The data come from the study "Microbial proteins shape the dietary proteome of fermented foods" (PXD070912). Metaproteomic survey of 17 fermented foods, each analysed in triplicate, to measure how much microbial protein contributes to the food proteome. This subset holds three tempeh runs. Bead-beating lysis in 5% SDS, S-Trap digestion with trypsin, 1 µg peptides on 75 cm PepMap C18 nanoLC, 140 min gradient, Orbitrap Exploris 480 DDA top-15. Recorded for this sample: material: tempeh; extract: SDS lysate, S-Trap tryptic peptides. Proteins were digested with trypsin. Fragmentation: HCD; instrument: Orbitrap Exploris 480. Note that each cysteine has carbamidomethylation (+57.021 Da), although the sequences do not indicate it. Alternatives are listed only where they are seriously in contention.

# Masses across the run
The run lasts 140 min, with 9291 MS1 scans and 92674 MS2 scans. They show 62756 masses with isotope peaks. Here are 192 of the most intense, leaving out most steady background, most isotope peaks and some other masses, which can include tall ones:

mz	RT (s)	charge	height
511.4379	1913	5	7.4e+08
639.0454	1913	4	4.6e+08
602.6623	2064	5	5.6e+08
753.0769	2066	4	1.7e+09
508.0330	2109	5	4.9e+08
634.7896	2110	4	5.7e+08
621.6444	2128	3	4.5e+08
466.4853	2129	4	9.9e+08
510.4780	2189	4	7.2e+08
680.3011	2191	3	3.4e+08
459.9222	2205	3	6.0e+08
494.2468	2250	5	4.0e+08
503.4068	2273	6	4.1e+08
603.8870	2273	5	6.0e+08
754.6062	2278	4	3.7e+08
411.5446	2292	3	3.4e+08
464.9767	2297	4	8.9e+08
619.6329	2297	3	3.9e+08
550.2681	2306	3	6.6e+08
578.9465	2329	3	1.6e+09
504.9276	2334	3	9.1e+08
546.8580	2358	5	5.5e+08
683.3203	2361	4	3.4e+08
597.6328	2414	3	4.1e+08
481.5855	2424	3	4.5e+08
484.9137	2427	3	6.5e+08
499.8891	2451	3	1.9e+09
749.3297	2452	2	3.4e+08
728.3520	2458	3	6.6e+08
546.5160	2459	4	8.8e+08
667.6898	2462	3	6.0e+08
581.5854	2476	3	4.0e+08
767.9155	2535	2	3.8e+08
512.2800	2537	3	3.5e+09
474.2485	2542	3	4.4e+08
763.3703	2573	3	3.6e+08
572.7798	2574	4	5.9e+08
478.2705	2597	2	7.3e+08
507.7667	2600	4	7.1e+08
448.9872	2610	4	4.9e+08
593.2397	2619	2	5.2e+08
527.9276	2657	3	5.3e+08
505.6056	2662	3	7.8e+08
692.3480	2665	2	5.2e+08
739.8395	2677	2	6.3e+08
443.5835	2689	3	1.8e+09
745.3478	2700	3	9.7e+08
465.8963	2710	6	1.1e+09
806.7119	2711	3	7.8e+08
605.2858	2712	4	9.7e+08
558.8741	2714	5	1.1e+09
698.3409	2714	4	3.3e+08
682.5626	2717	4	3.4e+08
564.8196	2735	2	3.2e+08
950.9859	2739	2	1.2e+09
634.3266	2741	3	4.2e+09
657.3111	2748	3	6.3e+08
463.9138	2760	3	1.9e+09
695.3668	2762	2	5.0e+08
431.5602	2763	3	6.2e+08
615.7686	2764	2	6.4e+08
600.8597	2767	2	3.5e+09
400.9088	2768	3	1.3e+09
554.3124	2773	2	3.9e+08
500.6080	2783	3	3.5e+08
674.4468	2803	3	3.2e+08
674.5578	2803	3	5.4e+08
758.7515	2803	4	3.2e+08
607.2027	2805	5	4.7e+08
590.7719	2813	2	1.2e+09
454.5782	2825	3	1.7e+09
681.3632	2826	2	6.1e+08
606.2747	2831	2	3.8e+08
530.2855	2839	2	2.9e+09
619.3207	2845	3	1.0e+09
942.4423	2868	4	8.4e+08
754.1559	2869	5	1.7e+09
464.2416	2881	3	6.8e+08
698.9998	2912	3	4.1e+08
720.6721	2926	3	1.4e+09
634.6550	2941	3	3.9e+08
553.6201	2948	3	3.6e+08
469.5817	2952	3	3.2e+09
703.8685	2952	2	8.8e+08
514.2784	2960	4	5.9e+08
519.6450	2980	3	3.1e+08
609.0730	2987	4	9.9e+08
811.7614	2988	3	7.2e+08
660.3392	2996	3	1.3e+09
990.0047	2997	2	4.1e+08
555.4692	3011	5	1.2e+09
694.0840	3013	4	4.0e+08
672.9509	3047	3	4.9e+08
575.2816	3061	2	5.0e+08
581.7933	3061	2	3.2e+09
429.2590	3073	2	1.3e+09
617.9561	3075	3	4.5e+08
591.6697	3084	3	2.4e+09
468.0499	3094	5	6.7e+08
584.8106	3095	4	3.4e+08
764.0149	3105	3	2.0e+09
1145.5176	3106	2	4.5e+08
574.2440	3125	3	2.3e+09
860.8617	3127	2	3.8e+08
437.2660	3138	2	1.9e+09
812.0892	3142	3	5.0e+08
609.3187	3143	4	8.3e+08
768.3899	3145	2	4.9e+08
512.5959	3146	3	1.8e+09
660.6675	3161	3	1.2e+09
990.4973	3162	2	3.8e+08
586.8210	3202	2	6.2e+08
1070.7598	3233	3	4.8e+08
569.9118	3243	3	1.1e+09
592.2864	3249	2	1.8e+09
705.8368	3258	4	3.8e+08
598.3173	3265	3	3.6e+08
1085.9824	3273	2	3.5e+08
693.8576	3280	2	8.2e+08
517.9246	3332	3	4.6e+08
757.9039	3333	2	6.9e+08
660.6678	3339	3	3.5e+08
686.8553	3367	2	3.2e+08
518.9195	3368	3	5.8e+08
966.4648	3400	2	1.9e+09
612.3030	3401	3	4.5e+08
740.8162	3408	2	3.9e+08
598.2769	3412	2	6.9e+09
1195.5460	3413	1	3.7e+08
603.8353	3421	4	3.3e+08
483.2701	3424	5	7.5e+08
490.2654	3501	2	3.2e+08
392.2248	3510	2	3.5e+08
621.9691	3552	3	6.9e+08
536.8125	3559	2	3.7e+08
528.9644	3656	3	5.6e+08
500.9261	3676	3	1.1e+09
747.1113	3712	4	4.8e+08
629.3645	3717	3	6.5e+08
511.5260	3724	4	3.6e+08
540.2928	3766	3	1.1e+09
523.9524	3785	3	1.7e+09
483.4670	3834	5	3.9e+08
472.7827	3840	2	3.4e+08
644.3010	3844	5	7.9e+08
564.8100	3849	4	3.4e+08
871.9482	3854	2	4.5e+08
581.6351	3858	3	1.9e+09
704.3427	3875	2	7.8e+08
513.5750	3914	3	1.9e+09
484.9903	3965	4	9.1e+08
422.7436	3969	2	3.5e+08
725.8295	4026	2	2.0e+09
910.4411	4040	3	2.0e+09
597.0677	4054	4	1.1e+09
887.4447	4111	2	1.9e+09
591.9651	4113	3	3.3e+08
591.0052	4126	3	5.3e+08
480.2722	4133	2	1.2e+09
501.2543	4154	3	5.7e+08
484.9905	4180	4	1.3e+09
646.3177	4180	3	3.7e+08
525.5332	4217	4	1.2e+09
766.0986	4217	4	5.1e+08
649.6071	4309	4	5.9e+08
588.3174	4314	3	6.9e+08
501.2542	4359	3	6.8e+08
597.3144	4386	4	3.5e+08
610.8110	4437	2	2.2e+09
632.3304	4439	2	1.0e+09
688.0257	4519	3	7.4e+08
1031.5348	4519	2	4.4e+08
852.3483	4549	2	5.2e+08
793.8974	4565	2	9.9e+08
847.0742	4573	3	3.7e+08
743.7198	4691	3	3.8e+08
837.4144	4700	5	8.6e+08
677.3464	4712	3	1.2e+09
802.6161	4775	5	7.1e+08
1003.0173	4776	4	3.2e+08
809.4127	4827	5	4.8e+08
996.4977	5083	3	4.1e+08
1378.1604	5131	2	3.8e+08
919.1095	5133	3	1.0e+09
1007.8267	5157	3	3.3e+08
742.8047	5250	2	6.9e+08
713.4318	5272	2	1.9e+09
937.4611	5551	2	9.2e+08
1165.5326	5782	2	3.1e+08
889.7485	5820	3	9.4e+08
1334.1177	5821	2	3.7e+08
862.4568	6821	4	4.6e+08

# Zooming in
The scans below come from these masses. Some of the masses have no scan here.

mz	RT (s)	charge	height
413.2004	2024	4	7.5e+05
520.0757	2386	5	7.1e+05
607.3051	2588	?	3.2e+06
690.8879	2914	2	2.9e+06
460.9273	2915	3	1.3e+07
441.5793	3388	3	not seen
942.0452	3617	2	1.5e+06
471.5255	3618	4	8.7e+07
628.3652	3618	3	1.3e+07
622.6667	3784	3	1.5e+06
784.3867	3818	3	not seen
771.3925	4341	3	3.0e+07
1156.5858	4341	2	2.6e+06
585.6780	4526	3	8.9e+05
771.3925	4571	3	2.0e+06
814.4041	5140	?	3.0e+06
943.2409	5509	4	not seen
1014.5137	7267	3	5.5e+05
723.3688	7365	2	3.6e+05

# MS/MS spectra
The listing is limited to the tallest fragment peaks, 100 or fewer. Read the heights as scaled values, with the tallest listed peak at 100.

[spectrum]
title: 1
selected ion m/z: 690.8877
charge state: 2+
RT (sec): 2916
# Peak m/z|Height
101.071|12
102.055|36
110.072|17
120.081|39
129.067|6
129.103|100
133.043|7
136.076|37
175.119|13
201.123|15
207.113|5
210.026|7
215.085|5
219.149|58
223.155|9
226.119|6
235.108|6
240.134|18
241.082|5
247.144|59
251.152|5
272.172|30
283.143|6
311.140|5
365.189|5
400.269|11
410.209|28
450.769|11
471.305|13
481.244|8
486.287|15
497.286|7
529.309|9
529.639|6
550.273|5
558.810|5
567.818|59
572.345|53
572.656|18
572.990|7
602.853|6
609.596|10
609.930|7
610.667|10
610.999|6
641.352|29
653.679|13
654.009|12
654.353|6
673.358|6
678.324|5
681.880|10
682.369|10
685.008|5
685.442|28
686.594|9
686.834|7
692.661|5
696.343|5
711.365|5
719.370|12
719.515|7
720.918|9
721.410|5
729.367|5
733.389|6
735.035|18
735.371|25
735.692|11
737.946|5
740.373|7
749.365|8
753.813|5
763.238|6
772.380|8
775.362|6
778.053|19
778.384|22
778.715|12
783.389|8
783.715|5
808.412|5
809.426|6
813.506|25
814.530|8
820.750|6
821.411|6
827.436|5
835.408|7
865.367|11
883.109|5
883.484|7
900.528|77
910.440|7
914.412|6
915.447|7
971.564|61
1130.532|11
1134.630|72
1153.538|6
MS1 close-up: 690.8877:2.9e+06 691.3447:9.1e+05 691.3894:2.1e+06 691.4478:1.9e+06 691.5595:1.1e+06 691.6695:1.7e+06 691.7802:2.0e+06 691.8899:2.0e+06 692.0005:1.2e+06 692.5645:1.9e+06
Candidate peptides:
  VFYASQITAKPR	almost certain
Peak identities: 101.071 (imm. Q), 120.081 (imm. F), 136.076 (imm. Y), 175.119 (y1), 207.113 (int(YA-CO)), 219.149 (a2), 235.108 (int(YA)), 247.144 (b2), 272.172 (y2), 283.143 (int(FY-CO)), 311.140 (int(FY)), 400.269 (y3), 410.209 (b3), 450.769 (y8++), 471.305 (y4), 481.244 (b4), 486.287 (y9++), 550.273 (b5-H2O), 558.810 (y10-H2O++), 567.818 (y10++), 641.352 (y11++), 678.324 (b6-H2O), 681.880 (p-H2O++), 682.369 (p-NH3++), 685.442 (y6), 696.343 (b6), 809.426 (b7), 900.528 (y8), 971.564 (y9), 1134.630 (y10)

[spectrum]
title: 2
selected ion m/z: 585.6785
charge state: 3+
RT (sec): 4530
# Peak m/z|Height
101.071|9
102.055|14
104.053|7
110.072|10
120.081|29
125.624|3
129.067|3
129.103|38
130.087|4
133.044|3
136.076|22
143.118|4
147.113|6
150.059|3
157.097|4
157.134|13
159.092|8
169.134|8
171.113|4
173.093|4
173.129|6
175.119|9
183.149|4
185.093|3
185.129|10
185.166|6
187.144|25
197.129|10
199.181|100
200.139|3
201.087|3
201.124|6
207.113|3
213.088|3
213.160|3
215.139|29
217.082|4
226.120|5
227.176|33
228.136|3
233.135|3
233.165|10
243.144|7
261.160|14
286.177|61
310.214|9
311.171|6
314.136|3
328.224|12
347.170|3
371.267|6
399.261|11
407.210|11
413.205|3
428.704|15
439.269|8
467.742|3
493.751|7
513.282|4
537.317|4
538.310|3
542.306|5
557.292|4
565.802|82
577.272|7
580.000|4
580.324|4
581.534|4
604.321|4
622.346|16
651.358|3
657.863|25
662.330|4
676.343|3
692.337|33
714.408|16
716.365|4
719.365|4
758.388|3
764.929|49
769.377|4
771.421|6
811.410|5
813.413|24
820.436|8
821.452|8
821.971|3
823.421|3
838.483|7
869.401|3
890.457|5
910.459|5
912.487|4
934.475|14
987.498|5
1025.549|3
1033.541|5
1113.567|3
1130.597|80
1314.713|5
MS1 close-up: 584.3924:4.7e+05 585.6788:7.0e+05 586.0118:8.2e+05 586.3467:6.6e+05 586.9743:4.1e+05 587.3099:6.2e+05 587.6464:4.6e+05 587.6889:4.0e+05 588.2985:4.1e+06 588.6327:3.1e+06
Candidate peptides:
  LITLAIPVNKPGRFES	almost certain
Peak identities: 102.055 (imm. E), 120.081 (imm. F), 157.134 (int(LA-CO)), 169.134 (int(PV-CO)), 185.129 (int(LA)), 187.144 (int(IT-CO)), 197.129 (int(PV)), 199.181 (a2), 215.139 (int(IT)), 217.082 (y2-H2O), 227.176 (b2), 243.144 (int(NK)), 286.177 (int(TLA)), 310.214 (b3-H2O), 311.171 (int(PVN)), 328.224 (b3), 399.261 (int(ITLA)), 439.269 (int(PVNK)), 467.742 (y8++), 557.292 (y10-NH3++), 565.802 (y10++), 577.272 (y5-H2O), 580.000 (p-NH3+++), 622.346 (y11++), 657.863 (y12++), 692.337 (y6), 714.408 (y13++), 764.929 (y14++), 820.436 (y7), 934.475 (y8), 1033.541 (y9), 1113.567 (y10-NH3), 1130.597 (y10), 1314.713 (y12)

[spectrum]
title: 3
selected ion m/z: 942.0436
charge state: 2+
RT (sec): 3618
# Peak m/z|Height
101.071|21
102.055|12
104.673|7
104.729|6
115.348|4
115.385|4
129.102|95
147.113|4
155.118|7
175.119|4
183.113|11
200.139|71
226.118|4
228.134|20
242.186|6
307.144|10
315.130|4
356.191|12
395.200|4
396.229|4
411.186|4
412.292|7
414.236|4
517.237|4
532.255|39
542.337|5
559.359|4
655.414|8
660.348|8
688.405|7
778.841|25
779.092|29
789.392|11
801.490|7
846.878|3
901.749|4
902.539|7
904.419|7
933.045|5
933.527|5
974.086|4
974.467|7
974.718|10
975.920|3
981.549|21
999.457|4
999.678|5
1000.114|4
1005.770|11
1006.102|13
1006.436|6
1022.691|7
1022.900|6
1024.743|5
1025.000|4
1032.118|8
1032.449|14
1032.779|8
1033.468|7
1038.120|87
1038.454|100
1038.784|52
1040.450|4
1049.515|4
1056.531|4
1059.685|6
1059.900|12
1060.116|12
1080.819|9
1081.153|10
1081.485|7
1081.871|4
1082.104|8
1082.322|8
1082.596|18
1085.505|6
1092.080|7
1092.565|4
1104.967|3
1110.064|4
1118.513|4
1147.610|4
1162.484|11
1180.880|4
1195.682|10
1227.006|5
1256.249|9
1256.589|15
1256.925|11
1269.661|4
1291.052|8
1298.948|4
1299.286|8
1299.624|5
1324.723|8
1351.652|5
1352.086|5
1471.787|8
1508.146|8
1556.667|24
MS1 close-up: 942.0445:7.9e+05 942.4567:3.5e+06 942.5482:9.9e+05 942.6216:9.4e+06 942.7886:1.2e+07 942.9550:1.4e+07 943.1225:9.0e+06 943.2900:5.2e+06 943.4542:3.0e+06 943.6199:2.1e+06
Candidate peptides:
  LGKLFEITPEKNPQLR	highly likely
Peak identities: 101.071 (imm. Q), 102.055 (imm. E), 175.119 (y1), 412.292 (b4), 542.337 (b5-NH3), 559.359 (b5), 688.405 (b6), 801.490 (b7), 902.539 (b8), 933.045 (p-H2O++), 933.527 (p-NH3++), 981.549 (y8), 1082.596 (y9), 1195.682 (y10), 1324.723 (y11), 1471.787 (y12)

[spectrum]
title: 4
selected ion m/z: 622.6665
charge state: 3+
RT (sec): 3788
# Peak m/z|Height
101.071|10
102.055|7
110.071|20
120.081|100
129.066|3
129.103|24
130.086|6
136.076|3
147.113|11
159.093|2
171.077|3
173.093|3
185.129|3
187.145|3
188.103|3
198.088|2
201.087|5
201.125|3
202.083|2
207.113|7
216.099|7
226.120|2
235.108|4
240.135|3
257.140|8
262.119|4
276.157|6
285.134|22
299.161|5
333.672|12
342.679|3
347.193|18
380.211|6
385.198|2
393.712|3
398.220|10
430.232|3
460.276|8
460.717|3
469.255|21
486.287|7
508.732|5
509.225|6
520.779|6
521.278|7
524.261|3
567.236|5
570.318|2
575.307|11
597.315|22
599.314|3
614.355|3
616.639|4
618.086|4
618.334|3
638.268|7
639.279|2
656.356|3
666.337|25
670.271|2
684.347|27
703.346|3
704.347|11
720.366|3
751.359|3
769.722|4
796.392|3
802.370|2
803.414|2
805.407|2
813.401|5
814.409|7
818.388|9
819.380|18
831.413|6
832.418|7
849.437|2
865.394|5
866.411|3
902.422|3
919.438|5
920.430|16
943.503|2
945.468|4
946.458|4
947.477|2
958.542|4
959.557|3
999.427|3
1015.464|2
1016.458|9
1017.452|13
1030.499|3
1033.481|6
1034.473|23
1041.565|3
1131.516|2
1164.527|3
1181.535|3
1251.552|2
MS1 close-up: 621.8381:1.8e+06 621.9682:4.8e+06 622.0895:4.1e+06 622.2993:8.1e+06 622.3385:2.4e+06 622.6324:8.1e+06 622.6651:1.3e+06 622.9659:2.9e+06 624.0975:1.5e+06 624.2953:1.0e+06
Candidate peptides: unknown

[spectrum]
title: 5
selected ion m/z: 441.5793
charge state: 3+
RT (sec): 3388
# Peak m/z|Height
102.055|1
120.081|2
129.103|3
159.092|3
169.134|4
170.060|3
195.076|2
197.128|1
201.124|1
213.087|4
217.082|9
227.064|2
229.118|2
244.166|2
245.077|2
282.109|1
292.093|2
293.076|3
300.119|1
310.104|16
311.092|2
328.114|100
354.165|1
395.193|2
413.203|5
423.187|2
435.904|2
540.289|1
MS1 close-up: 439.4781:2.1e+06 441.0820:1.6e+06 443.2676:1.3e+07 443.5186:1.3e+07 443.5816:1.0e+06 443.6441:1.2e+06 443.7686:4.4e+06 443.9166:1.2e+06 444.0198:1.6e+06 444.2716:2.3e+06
Candidate peptides:
  WGLQTGHSVLPK	about even
Peak identities: 129.103 (y1-H2O), 159.092 (imm. W), 244.166 (y2), 435.904 (p-NH3+++), 540.289 (b10++)

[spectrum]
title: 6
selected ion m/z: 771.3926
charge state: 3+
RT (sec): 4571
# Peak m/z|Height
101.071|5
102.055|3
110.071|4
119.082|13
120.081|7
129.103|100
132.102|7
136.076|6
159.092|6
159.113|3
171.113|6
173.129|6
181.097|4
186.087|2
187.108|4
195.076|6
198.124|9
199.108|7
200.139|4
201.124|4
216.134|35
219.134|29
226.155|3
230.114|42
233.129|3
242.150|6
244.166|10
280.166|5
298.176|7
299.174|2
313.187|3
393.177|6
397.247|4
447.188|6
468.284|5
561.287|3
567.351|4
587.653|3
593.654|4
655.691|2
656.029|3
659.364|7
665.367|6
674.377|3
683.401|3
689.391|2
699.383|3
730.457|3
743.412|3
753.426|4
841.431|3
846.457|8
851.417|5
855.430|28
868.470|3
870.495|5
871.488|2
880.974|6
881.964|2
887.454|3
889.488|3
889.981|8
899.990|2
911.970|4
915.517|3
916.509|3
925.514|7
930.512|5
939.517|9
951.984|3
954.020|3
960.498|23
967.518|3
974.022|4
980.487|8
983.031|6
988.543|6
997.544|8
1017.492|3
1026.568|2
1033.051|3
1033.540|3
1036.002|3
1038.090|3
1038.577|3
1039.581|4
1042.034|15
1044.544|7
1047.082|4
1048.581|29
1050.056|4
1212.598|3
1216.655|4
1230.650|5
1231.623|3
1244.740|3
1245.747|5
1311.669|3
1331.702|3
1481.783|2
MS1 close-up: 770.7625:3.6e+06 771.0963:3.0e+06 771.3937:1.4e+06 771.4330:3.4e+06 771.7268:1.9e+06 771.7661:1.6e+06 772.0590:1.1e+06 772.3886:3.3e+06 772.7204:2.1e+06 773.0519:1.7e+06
Candidate peptides:
  TQYPLPGSHDQFAPVLSTEPK	almost certain
Peak identities: 101.071 (imm. Q), 102.055 (imm. E), 110.071 (imm. H), 120.081 (imm. F), 129.103 (y1-H2O), 136.076 (imm. Y), 187.108 (y3++), 226.155 (y2-H2O), 230.114 (b2), 244.166 (y2), 393.177 (b3), 397.247 (int(PVLS)), 561.287 (y5), 674.377 (y6), 855.430 (y16++), 870.495 (y8), 911.970 (y17++), 951.984 (y18-NH3++), 960.498 (y18++), 1042.034 (y19++), 1216.655 (y11)

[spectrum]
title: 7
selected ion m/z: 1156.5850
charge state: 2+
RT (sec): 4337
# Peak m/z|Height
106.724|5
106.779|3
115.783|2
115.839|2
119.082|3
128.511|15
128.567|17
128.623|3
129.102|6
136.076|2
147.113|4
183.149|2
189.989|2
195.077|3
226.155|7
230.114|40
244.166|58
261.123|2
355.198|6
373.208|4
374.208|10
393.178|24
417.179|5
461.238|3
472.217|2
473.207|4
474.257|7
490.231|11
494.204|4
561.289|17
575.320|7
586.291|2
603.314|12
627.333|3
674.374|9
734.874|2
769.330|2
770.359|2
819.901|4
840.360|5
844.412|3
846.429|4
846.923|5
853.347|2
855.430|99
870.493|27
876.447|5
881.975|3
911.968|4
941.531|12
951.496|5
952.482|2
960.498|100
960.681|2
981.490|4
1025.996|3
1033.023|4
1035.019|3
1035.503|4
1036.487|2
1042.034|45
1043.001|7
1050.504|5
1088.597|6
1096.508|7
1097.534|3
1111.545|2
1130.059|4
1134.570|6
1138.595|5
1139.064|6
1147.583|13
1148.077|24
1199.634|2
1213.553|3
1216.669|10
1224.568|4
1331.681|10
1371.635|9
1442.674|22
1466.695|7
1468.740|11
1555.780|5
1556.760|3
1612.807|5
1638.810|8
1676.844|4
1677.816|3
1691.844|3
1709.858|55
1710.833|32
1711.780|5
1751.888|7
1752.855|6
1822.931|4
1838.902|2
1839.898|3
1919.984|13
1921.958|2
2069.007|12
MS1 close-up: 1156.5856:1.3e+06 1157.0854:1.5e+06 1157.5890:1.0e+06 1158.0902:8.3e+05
Same neutral mass as scan 6, at another charge, but 4 min earlier. Recurring here: scan 6's y5, y6, y8, y11, y16++, y17++, y18++ and y19++.
Candidate peptides:
  TQYPLPGSHDQFAPVLSTEPK	almost certain
Peak identities: 129.102 (y1-H2O), 136.076 (imm. Y), 147.113 (y1), 226.155 (y2-H2O), 230.114 (b2), 244.166 (y2), 261.123 (int(YP)), 355.198 (y3-H2O), 373.208 (y3), 374.208 (int(YPL)), 393.178 (b3), 472.217 (b4-H2O), 473.207 (b4-NH3), 474.257 (y4), 490.231 (b4), 494.204 (int(PGSHD)), 561.289 (y5), 575.320 (a5), 586.291 (b5-NH3), 603.314 (b5), 627.333 (int(PVLSTE)), 674.374 (y6), 734.874 (y13++), 770.359 (b14++), 819.901 (b15++), 844.412 (b8), 846.429 (y16-H2O++), 846.923 (y16-NH3++), 855.430 (y16++), 870.493 (y8), 876.447 (b16++), 911.968 (y17++), 941.531 (y9), 951.496 (y18-H2O++), 960.498 (y18++), 981.490 (b9), 1025.996 (b19-H2O++), 1033.023 (y19-H2O++), 1035.019 (b19++), 1042.034 (y19++), 1088.597 (y10), 1096.508 (b10), 1097.534 (y20-NH3++), 1147.583 (p-H2O++), 1148.077 (p-NH3++), 1199.634 (y11-NH3), 1216.669 (y11), 1224.568 (b11), 1331.681 (y12), 1371.635 (b12), 1442.674 (b13), 1468.740 (y13), 1555.780 (y14), 1612.807 (y15), 1638.810 (b15), 1691.844 (y16-H2O), 1709.858 (y16), 1751.888 (b16), 1822.931 (y17), 1838.902 (b17), 1839.898 (b17 isotope), 1919.984 (y18), 1921.958 (b18-H2O), 2069.007 (b19)

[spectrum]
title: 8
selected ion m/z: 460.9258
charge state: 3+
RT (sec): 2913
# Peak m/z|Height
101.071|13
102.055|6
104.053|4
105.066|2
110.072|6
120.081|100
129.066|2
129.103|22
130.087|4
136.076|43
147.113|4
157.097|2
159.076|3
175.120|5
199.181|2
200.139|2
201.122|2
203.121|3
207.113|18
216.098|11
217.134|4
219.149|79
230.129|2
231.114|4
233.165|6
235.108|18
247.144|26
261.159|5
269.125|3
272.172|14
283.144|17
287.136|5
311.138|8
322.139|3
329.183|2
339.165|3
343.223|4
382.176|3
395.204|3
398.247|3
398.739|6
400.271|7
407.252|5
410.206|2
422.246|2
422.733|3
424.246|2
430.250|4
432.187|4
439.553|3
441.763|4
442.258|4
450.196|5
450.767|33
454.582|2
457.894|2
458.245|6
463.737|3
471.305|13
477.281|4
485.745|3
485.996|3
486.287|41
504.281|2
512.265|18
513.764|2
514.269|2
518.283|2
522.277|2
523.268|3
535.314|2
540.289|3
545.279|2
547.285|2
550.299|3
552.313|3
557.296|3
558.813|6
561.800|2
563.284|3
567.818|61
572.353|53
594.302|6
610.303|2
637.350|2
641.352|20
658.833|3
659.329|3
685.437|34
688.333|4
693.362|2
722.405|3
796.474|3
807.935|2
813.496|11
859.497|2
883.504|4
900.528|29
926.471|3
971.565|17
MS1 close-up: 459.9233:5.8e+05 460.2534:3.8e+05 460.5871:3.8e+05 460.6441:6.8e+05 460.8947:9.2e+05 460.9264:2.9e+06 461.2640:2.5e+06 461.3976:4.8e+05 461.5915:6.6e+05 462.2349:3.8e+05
Same neutral mass as scan 1, at another charge and at about the same time. Shared peaks include scan 1's y4, y6, y8, y8++, y9, y9++, y10++ and y11++.
Candidate peptides:
  VFYASQITAKPR	almost certain
Peak identities: 101.071 (imm. Q), 120.081 (imm. F), 136.076 (imm. Y), 159.076 (int(AS)), 175.120 (y1), 200.139 (int(AK)), 207.113 (int(YA-CO)), 216.098 (int(SQ)), 219.149 (a2), 235.108 (int(YA)), 247.144 (b2), 269.125 (int(ASQ-H2O)), 272.172 (y2), 283.144 (int(FY-CO)), 287.136 (int(ASQ)), 311.138 (int(FY)), 322.139 (int(YAS)), 329.183 (int(SQI)), 343.223 (y6++), 382.176 (int(FYA)), 398.247 (y7-H2O++), 398.739 (y7-NH3++), 400.271 (y3), 407.252 (y7++), 410.206 (b3), 441.763 (y8-H2O++), 442.258 (y8-NH3++), 450.196 (int(YASQ)), 450.767 (y8++), 471.305 (y4), 477.281 (y9-H2O++), 486.287 (y9++), 558.813 (y10-H2O++), 567.818 (y10++), 572.353 (y5), 641.352 (y11++), 685.437 (y6), 796.474 (y7-NH3), 813.496 (y7), 883.504 (y8-NH3), 900.528 (y8), 971.565 (y9)

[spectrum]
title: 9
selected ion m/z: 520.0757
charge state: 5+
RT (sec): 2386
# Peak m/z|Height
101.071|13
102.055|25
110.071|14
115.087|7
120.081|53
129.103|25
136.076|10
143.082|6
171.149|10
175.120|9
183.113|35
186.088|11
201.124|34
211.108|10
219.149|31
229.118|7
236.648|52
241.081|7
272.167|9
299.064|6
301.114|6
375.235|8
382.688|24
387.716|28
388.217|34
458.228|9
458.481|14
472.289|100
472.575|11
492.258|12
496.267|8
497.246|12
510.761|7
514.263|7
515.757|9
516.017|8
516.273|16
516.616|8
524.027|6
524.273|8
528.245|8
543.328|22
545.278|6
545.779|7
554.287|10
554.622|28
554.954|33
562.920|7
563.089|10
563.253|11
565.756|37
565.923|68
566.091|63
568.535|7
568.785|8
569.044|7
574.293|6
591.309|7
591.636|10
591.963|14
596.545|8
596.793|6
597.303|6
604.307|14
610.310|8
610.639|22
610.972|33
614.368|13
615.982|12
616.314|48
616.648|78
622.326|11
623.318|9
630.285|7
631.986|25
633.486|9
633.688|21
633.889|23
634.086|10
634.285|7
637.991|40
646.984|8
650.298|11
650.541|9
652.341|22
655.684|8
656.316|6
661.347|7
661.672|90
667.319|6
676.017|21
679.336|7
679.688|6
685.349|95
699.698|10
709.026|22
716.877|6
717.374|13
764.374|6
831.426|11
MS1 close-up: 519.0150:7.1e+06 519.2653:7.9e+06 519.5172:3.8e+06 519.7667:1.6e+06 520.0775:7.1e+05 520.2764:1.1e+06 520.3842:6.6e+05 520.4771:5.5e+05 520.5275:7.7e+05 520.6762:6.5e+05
Candidate peptides:
  RDDAPRPGQPGQGPRPAGTAAAPVRT	highly likely
Peak identities: 101.071 (imm. Q), 102.055 (y1-H2O), 236.648 (y4++), 272.167 (y5++), 375.235 (y3), 472.289 (y4), 497.246 (b9++), 543.328 (y5), 545.779 (b10++), 574.293 (b11++), 604.307 (b18+++), 614.368 (y6), 637.991 (b19+++), 661.672 (b20+++), 685.349 (b21+++), 709.026 (b22+++), 716.877 (y15-NH3++)

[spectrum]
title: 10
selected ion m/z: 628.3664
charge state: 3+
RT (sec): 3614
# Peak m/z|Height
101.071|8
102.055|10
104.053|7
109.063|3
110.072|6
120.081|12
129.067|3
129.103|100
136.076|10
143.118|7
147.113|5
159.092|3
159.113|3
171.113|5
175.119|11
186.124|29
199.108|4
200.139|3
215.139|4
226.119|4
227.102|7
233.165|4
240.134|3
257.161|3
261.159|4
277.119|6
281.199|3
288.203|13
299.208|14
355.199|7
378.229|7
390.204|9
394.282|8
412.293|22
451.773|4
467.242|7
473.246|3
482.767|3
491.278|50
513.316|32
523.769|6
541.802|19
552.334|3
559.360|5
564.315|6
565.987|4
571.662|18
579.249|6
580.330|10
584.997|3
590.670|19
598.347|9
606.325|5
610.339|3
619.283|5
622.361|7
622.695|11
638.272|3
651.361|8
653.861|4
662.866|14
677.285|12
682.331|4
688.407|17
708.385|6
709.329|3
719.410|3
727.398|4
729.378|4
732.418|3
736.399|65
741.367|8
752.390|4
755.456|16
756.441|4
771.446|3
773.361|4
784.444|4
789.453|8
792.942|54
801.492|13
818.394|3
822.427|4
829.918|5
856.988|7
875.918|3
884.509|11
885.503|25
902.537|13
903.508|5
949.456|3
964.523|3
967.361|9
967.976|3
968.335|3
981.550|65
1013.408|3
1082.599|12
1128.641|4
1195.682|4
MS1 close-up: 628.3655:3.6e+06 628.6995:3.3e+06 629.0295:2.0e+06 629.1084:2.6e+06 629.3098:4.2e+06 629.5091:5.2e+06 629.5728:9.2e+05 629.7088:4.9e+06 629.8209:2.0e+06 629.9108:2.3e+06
The same neutral mass as scan 3, at another charge and at about the same time. Recurring here: that scan's b5, b6, b7, b8, y1, y8, y9 and y10.
Candidate peptides:
  LGKLFEITPEKNPQLR	almost certain
Peak identities: 101.071 (imm. Q), 102.055 (imm. E), 120.081 (imm. F), 143.118 (a2), 171.113 (b2), 175.119 (y1), 186.124 (int(GK)), 199.108 (int(TP)), 215.139 (int(IT)), 226.119 (int(PQ)), 227.102 (int(PE)), 233.165 (int(LF-CO)), 257.161 (y4++), 261.159 (int(LF)), 277.119 (int(FE)), 281.199 (b3-H2O), 288.203 (y2), 299.208 (b3), 355.199 (int(PEK)), 378.229 (y6++), 390.204 (int(LFE)), 394.282 (b4-H2O), 412.293 (b4), 451.773 (b8++), 482.767 (y8-NH3++), 491.278 (y8++), 513.316 (y4), 541.802 (y9++), 559.360 (b5), 571.662 (y14+++), 590.670 (y15+++), 598.347 (y10++), 622.361 (p-H2O+++), 622.695 (p-NH3+++), 653.861 (y11-H2O++), 662.866 (y11++), 688.407 (b6), 727.398 (y12-H2O++), 736.399 (y12++), 755.456 (y6), 792.942 (y13++), 801.492 (b7), 856.988 (y14++), 885.503 (y15++), 902.537 (b8), 964.523 (y8-NH3), 981.550 (y8), 1082.599 (y9), 1128.641 (b10), 1195.682 (y10)
Likely co-fragmented peptide: RFYLAGNQEQEFLKYQQEQGGHQSQK (5+, m/z 629.11): 147.113 (y1), 467.242 (b3), 580.330 (b4), 651.361 (b5), 708.385 (b6), 741.367 (y7), 822.427 (b7)

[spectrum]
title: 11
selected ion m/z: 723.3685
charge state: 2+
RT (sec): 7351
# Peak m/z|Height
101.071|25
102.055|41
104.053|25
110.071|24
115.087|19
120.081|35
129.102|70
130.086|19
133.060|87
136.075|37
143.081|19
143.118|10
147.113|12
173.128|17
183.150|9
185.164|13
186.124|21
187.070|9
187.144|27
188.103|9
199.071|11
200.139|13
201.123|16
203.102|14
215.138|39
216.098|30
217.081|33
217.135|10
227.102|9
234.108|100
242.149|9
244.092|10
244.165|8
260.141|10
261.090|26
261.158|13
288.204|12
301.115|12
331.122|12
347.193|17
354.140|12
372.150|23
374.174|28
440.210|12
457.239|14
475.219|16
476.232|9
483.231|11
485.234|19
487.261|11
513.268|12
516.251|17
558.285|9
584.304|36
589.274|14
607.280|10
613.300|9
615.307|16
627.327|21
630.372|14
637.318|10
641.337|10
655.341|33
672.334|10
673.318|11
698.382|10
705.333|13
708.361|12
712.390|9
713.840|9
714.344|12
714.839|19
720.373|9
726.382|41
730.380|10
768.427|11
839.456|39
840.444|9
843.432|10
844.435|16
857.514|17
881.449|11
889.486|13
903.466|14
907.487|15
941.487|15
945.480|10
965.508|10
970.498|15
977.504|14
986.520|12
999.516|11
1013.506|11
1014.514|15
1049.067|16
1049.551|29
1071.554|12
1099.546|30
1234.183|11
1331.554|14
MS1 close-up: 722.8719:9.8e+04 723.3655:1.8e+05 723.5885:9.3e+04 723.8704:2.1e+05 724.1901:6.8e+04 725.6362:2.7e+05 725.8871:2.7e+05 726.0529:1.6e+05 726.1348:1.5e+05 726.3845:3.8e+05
Candidate peptides:
  AAGGDIVAAIMELTN	almost certain
Peak identities: 102.055 (imm. E), 104.053 (imm. M), 115.087 (a2), 133.060 (y1), 143.081 (b2), 216.098 (y2-H2O), 217.081 (y2-NH3), 234.108 (y2), 242.149 (int(VAA)), 301.115 (int(AGGD)), 347.193 (y3), 354.140 (b5-H2O), 372.150 (b5), 374.174 (int(IME)), 457.239 (a6), 475.219 (int(MELT)), 476.232 (y4), 485.234 (b6), 584.304 (b7), 589.274 (y5-H2O), 607.280 (y5), 637.318 (b8-H2O), 655.341 (b8), 698.382 (a9), 708.361 (b9-H2O), 720.373 (y6), 726.382 (b9), 839.456 (b10), 844.435 (y8-H2O), 970.498 (b11), 1071.554 (a12), 1099.546 (b12)

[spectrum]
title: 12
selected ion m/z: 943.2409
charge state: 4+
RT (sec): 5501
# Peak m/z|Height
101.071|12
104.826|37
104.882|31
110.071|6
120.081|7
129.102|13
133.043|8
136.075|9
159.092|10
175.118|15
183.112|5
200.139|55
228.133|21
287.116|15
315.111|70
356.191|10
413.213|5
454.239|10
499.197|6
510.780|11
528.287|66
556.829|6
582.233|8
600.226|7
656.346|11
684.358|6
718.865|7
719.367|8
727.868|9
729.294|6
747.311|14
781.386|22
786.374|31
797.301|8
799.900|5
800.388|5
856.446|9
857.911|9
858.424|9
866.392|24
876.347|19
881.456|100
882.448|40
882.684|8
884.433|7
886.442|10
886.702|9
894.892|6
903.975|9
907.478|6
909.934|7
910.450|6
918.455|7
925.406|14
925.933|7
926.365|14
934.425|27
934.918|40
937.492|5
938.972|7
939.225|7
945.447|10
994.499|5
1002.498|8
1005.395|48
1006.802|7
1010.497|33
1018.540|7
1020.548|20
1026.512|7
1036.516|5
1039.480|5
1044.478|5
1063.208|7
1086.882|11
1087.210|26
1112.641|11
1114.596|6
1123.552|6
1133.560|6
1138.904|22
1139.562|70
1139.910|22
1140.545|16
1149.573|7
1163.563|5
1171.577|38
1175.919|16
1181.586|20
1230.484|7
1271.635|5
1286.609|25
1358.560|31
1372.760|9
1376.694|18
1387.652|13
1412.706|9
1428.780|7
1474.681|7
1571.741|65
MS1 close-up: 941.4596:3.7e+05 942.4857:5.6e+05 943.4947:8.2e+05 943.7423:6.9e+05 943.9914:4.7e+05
Candidate peptides:
  NIQGVAGLGHAPISLPNQLASHFGLQHQFTTCLSR	highly likely
Peak identities: 101.071 (imm. Q), 110.071 (imm. H), 120.081 (imm. F), 133.043 (imm. C(cam)), 175.118 (y1), 200.139 (a2), 228.133 (b2), 356.191 (b3), 413.213 (b4), 781.386 (y20+++), 857.911 (y14-NH3++), 884.433 (y7), 909.934 (y15++), 938.972 (p-NH3++++), 939.225 (p-NH3++++ isotope), 945.447 (y16++), 1018.540 (b11), 1063.208 (y29+++), 1086.882 (y30+++), 1087.210 (y30+++ isotope), 1138.904 (y32+++), 1171.577 (y20++), 1181.586 (y33+++), 1271.635 (y22++), 1376.694 (y24++), 1428.780 (b15)

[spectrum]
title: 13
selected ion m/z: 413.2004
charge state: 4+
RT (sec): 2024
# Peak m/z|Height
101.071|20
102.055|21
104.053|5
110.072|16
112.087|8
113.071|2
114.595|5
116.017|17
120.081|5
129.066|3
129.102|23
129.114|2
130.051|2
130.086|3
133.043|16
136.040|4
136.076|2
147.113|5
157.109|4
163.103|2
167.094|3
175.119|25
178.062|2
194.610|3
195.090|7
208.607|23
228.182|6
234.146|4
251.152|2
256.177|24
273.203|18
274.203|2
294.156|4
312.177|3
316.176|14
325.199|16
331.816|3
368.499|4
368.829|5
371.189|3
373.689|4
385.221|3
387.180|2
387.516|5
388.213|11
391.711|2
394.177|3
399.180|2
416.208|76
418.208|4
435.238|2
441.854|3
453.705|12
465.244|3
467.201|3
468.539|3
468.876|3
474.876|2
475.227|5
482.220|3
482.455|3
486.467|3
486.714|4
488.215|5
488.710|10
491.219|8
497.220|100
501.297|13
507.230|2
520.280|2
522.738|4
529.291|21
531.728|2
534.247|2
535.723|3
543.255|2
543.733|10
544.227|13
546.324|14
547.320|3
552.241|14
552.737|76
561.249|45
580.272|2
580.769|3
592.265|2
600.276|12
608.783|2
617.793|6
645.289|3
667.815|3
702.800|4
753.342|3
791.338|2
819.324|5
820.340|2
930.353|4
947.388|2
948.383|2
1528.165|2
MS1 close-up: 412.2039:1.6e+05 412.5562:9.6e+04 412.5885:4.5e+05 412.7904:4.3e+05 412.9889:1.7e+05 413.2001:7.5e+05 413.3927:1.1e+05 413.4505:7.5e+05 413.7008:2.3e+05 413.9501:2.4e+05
Candidate peptides:
  RVCLQSCDRYHR	almost certain
Peak identities: 101.071 (imm. Q), 110.072 (imm. H), 112.087 (imm. R-NH3), 129.114 (a1), 133.043 (imm. C(cam)), 136.076 (imm. Y), 157.109 (y1-H2O), 175.119 (y1), 208.607 (b3++), 228.182 (a2), 256.177 (b2), 312.177 (y2), 316.176 (y4++), 331.816 (y7+++), 373.689 (y5++), 388.213 (a3), 399.180 (b3-NH3), 416.208 (b3), 453.705 (y6++), 488.215 (y7-H2O++), 488.710 (y7-NH3++), 497.220 (y7++), 501.297 (a4), 529.291 (b4), 552.241 (y8-H2O++), 552.737 (y8-NH3++), 561.249 (y8++), 608.783 (y9-H2O++), 617.793 (y9++)

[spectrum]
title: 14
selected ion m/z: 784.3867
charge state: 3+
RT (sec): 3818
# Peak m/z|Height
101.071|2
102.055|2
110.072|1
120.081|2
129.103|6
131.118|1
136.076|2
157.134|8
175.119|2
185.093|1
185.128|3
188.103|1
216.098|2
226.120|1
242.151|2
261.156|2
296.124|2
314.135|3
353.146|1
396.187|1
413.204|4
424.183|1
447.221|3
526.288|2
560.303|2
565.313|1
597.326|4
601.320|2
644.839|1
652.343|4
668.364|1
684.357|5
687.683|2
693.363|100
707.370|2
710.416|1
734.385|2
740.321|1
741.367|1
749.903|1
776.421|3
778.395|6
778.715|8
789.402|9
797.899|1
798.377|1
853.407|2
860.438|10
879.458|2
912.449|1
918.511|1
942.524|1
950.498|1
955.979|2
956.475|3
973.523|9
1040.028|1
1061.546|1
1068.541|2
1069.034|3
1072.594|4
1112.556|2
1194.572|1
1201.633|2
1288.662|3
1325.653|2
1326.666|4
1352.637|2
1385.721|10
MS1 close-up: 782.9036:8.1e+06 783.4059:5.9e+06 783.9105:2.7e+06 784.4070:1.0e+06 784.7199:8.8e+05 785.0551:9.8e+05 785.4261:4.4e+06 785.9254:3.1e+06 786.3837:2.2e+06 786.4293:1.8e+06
Candidate peptides:
  QSGPASTEIKSADEATAFIGENK	almost certain
Peak identities: 101.071 (a1), 102.055 (imm. E), 120.081 (imm. F), 129.103 (y1-H2O), 188.103 (a2), 216.098 (b2), 261.156 (y2), 353.146 (b4-NH3), 424.183 (b5-NH3), 447.221 (y4), 560.303 (y5), 707.370 (y6), 740.321 (b8-H2O), 778.395 (y7), 778.715 (p-NH3+++), 853.407 (b9-H2O), 879.458 (y8), 912.449 (y17++), 950.498 (y9), 955.979 (y18++), 956.475 (y18++ isotope), 1040.028 (y20++), 1061.546 (y10-H2O), 1068.541 (y21++), 1069.034 (y21++ isotope), 1194.572 (y11), 1352.637 (y13)

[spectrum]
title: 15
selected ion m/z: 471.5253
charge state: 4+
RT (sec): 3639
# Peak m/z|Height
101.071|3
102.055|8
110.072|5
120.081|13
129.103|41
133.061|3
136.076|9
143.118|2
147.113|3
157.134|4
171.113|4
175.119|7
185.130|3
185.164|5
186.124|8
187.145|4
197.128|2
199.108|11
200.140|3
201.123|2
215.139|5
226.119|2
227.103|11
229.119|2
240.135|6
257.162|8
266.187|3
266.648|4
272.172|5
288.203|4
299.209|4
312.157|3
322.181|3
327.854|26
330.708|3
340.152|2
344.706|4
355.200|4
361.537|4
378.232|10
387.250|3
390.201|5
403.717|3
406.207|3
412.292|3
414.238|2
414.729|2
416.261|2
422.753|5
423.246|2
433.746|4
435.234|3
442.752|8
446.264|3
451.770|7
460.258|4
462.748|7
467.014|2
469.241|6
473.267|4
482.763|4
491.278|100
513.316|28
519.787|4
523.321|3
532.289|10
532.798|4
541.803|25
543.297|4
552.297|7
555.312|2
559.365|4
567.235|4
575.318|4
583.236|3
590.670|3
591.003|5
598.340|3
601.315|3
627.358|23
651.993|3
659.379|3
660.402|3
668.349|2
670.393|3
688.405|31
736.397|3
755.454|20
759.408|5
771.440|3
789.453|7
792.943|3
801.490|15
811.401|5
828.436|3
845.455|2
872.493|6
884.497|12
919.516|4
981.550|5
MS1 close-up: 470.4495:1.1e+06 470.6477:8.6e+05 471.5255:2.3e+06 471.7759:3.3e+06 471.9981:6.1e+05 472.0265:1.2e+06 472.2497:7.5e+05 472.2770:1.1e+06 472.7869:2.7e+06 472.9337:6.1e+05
Same neutral mass as scan 3, in a different charge state and at about the same time. Shared peaks include that scan's b4, b5, b6, b7, y1 and y8.
Candidate peptides:
  LGKLFEITPEKNPQLR	almost certain
Peak identities: 101.071 (imm. Q), 102.055 (imm. E), 120.081 (imm. F), 143.118 (a2), 171.113 (b2), 175.119 (y1), 186.124 (int(GK)), 187.145 (int(IT-CO)), 197.128 (int(IT-H2O)), 199.108 (int(TP)), 215.139 (int(IT)), 226.119 (int(PQ)), 227.103 (int(PE)), 257.162 (y4++), 288.203 (y2), 299.209 (b3), 327.854 (y8+++), 344.706 (b6++), 355.200 (int(PEK)), 361.537 (y9+++), 378.232 (y6++), 390.201 (int(LFE)), 412.292 (b4), 416.261 (y3), 433.746 (y7-H2O++), 442.752 (y7++), 451.770 (b8++), 469.241 (int(PEKN)), 482.763 (y8-NH3++), 491.278 (y8++), 513.316 (y4), 532.798 (y9-H2O++), 541.803 (y9++), 559.365 (b5), 590.670 (y15+++), 591.003 (y15+++ isotope), 598.340 (y10++), 627.358 (y5), 670.393 (b6-H2O), 688.405 (b6), 736.397 (y12++), 755.454 (y6), 792.943 (y13++), 801.490 (b7), 884.497 (y7), 981.550 (y8)

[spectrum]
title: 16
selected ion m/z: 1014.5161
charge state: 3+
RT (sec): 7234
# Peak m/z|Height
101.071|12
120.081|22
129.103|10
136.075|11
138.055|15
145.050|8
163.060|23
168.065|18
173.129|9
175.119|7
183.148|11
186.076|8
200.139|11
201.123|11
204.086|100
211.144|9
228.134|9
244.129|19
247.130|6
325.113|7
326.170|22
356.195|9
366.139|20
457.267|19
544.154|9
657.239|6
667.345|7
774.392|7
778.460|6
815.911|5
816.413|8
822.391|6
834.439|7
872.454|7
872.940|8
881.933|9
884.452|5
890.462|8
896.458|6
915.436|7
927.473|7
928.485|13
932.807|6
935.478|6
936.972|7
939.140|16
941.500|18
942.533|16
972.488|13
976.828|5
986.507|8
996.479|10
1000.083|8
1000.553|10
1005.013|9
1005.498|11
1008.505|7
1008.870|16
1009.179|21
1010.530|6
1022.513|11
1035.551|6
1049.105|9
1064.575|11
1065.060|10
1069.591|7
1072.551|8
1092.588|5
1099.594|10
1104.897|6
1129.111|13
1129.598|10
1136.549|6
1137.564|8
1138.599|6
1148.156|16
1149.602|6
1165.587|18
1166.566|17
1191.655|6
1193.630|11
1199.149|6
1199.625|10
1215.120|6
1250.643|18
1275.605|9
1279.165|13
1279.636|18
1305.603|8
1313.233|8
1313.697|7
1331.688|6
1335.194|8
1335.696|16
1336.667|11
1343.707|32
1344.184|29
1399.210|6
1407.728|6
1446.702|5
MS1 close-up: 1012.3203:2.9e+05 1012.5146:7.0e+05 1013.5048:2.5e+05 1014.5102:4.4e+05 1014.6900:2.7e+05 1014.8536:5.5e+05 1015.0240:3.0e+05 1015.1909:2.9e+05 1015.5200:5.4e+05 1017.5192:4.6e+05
Candidate peptides:
  NLQGENEEEDSGAIVTVKGGLRVTAPAMR	highly likely
Peak identities: 101.071 (imm. Q), 175.119 (y1), 200.139 (a2), 228.134 (b2), 356.195 (b3), 778.460 (y15++), 942.533 (y19++), 1008.505 (p-H2O+++), 1064.575 (y21++), 1129.111 (y22++), 1193.630 (y23++), 1250.643 (y24++), 1399.210 (y27-NH3++), 1407.728 (y27++)

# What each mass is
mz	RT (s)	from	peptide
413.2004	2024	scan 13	RVCLQSCDRYHR
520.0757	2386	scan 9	RDDAPRPGQPGQGPRPAGTAAAPVRT
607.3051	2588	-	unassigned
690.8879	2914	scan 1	VFYASQITAKPR
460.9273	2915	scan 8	VFYASQITAKPR
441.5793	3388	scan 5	WGLQTGHSVLPK (uncertain)
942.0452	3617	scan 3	LGKLFEITPEKNPQLR
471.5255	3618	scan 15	LGKLFEITPEKNPQLR
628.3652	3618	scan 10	LGKLFEITPEKNPQLR
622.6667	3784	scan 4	unassigned
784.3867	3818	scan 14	QSGPASTEIKSADEATAFIGENK
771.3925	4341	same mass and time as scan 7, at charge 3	TQYPLPGSHDQFAPVLSTEPK
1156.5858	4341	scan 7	TQYPLPGSHDQFAPVLSTEPK
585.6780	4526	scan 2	LITLAIPVNKPGRFES
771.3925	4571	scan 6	TQYPLPGSHDQFAPVLSTEPK
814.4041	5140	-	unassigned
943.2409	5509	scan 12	NIQGVAGLGHAPISLPNQLASHFGLQHQFTTCLSR
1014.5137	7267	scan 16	NLQGENEEEDSGAIVTVKGGLRVTAPAMR
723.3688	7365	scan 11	AAGGDIVAAIMELTN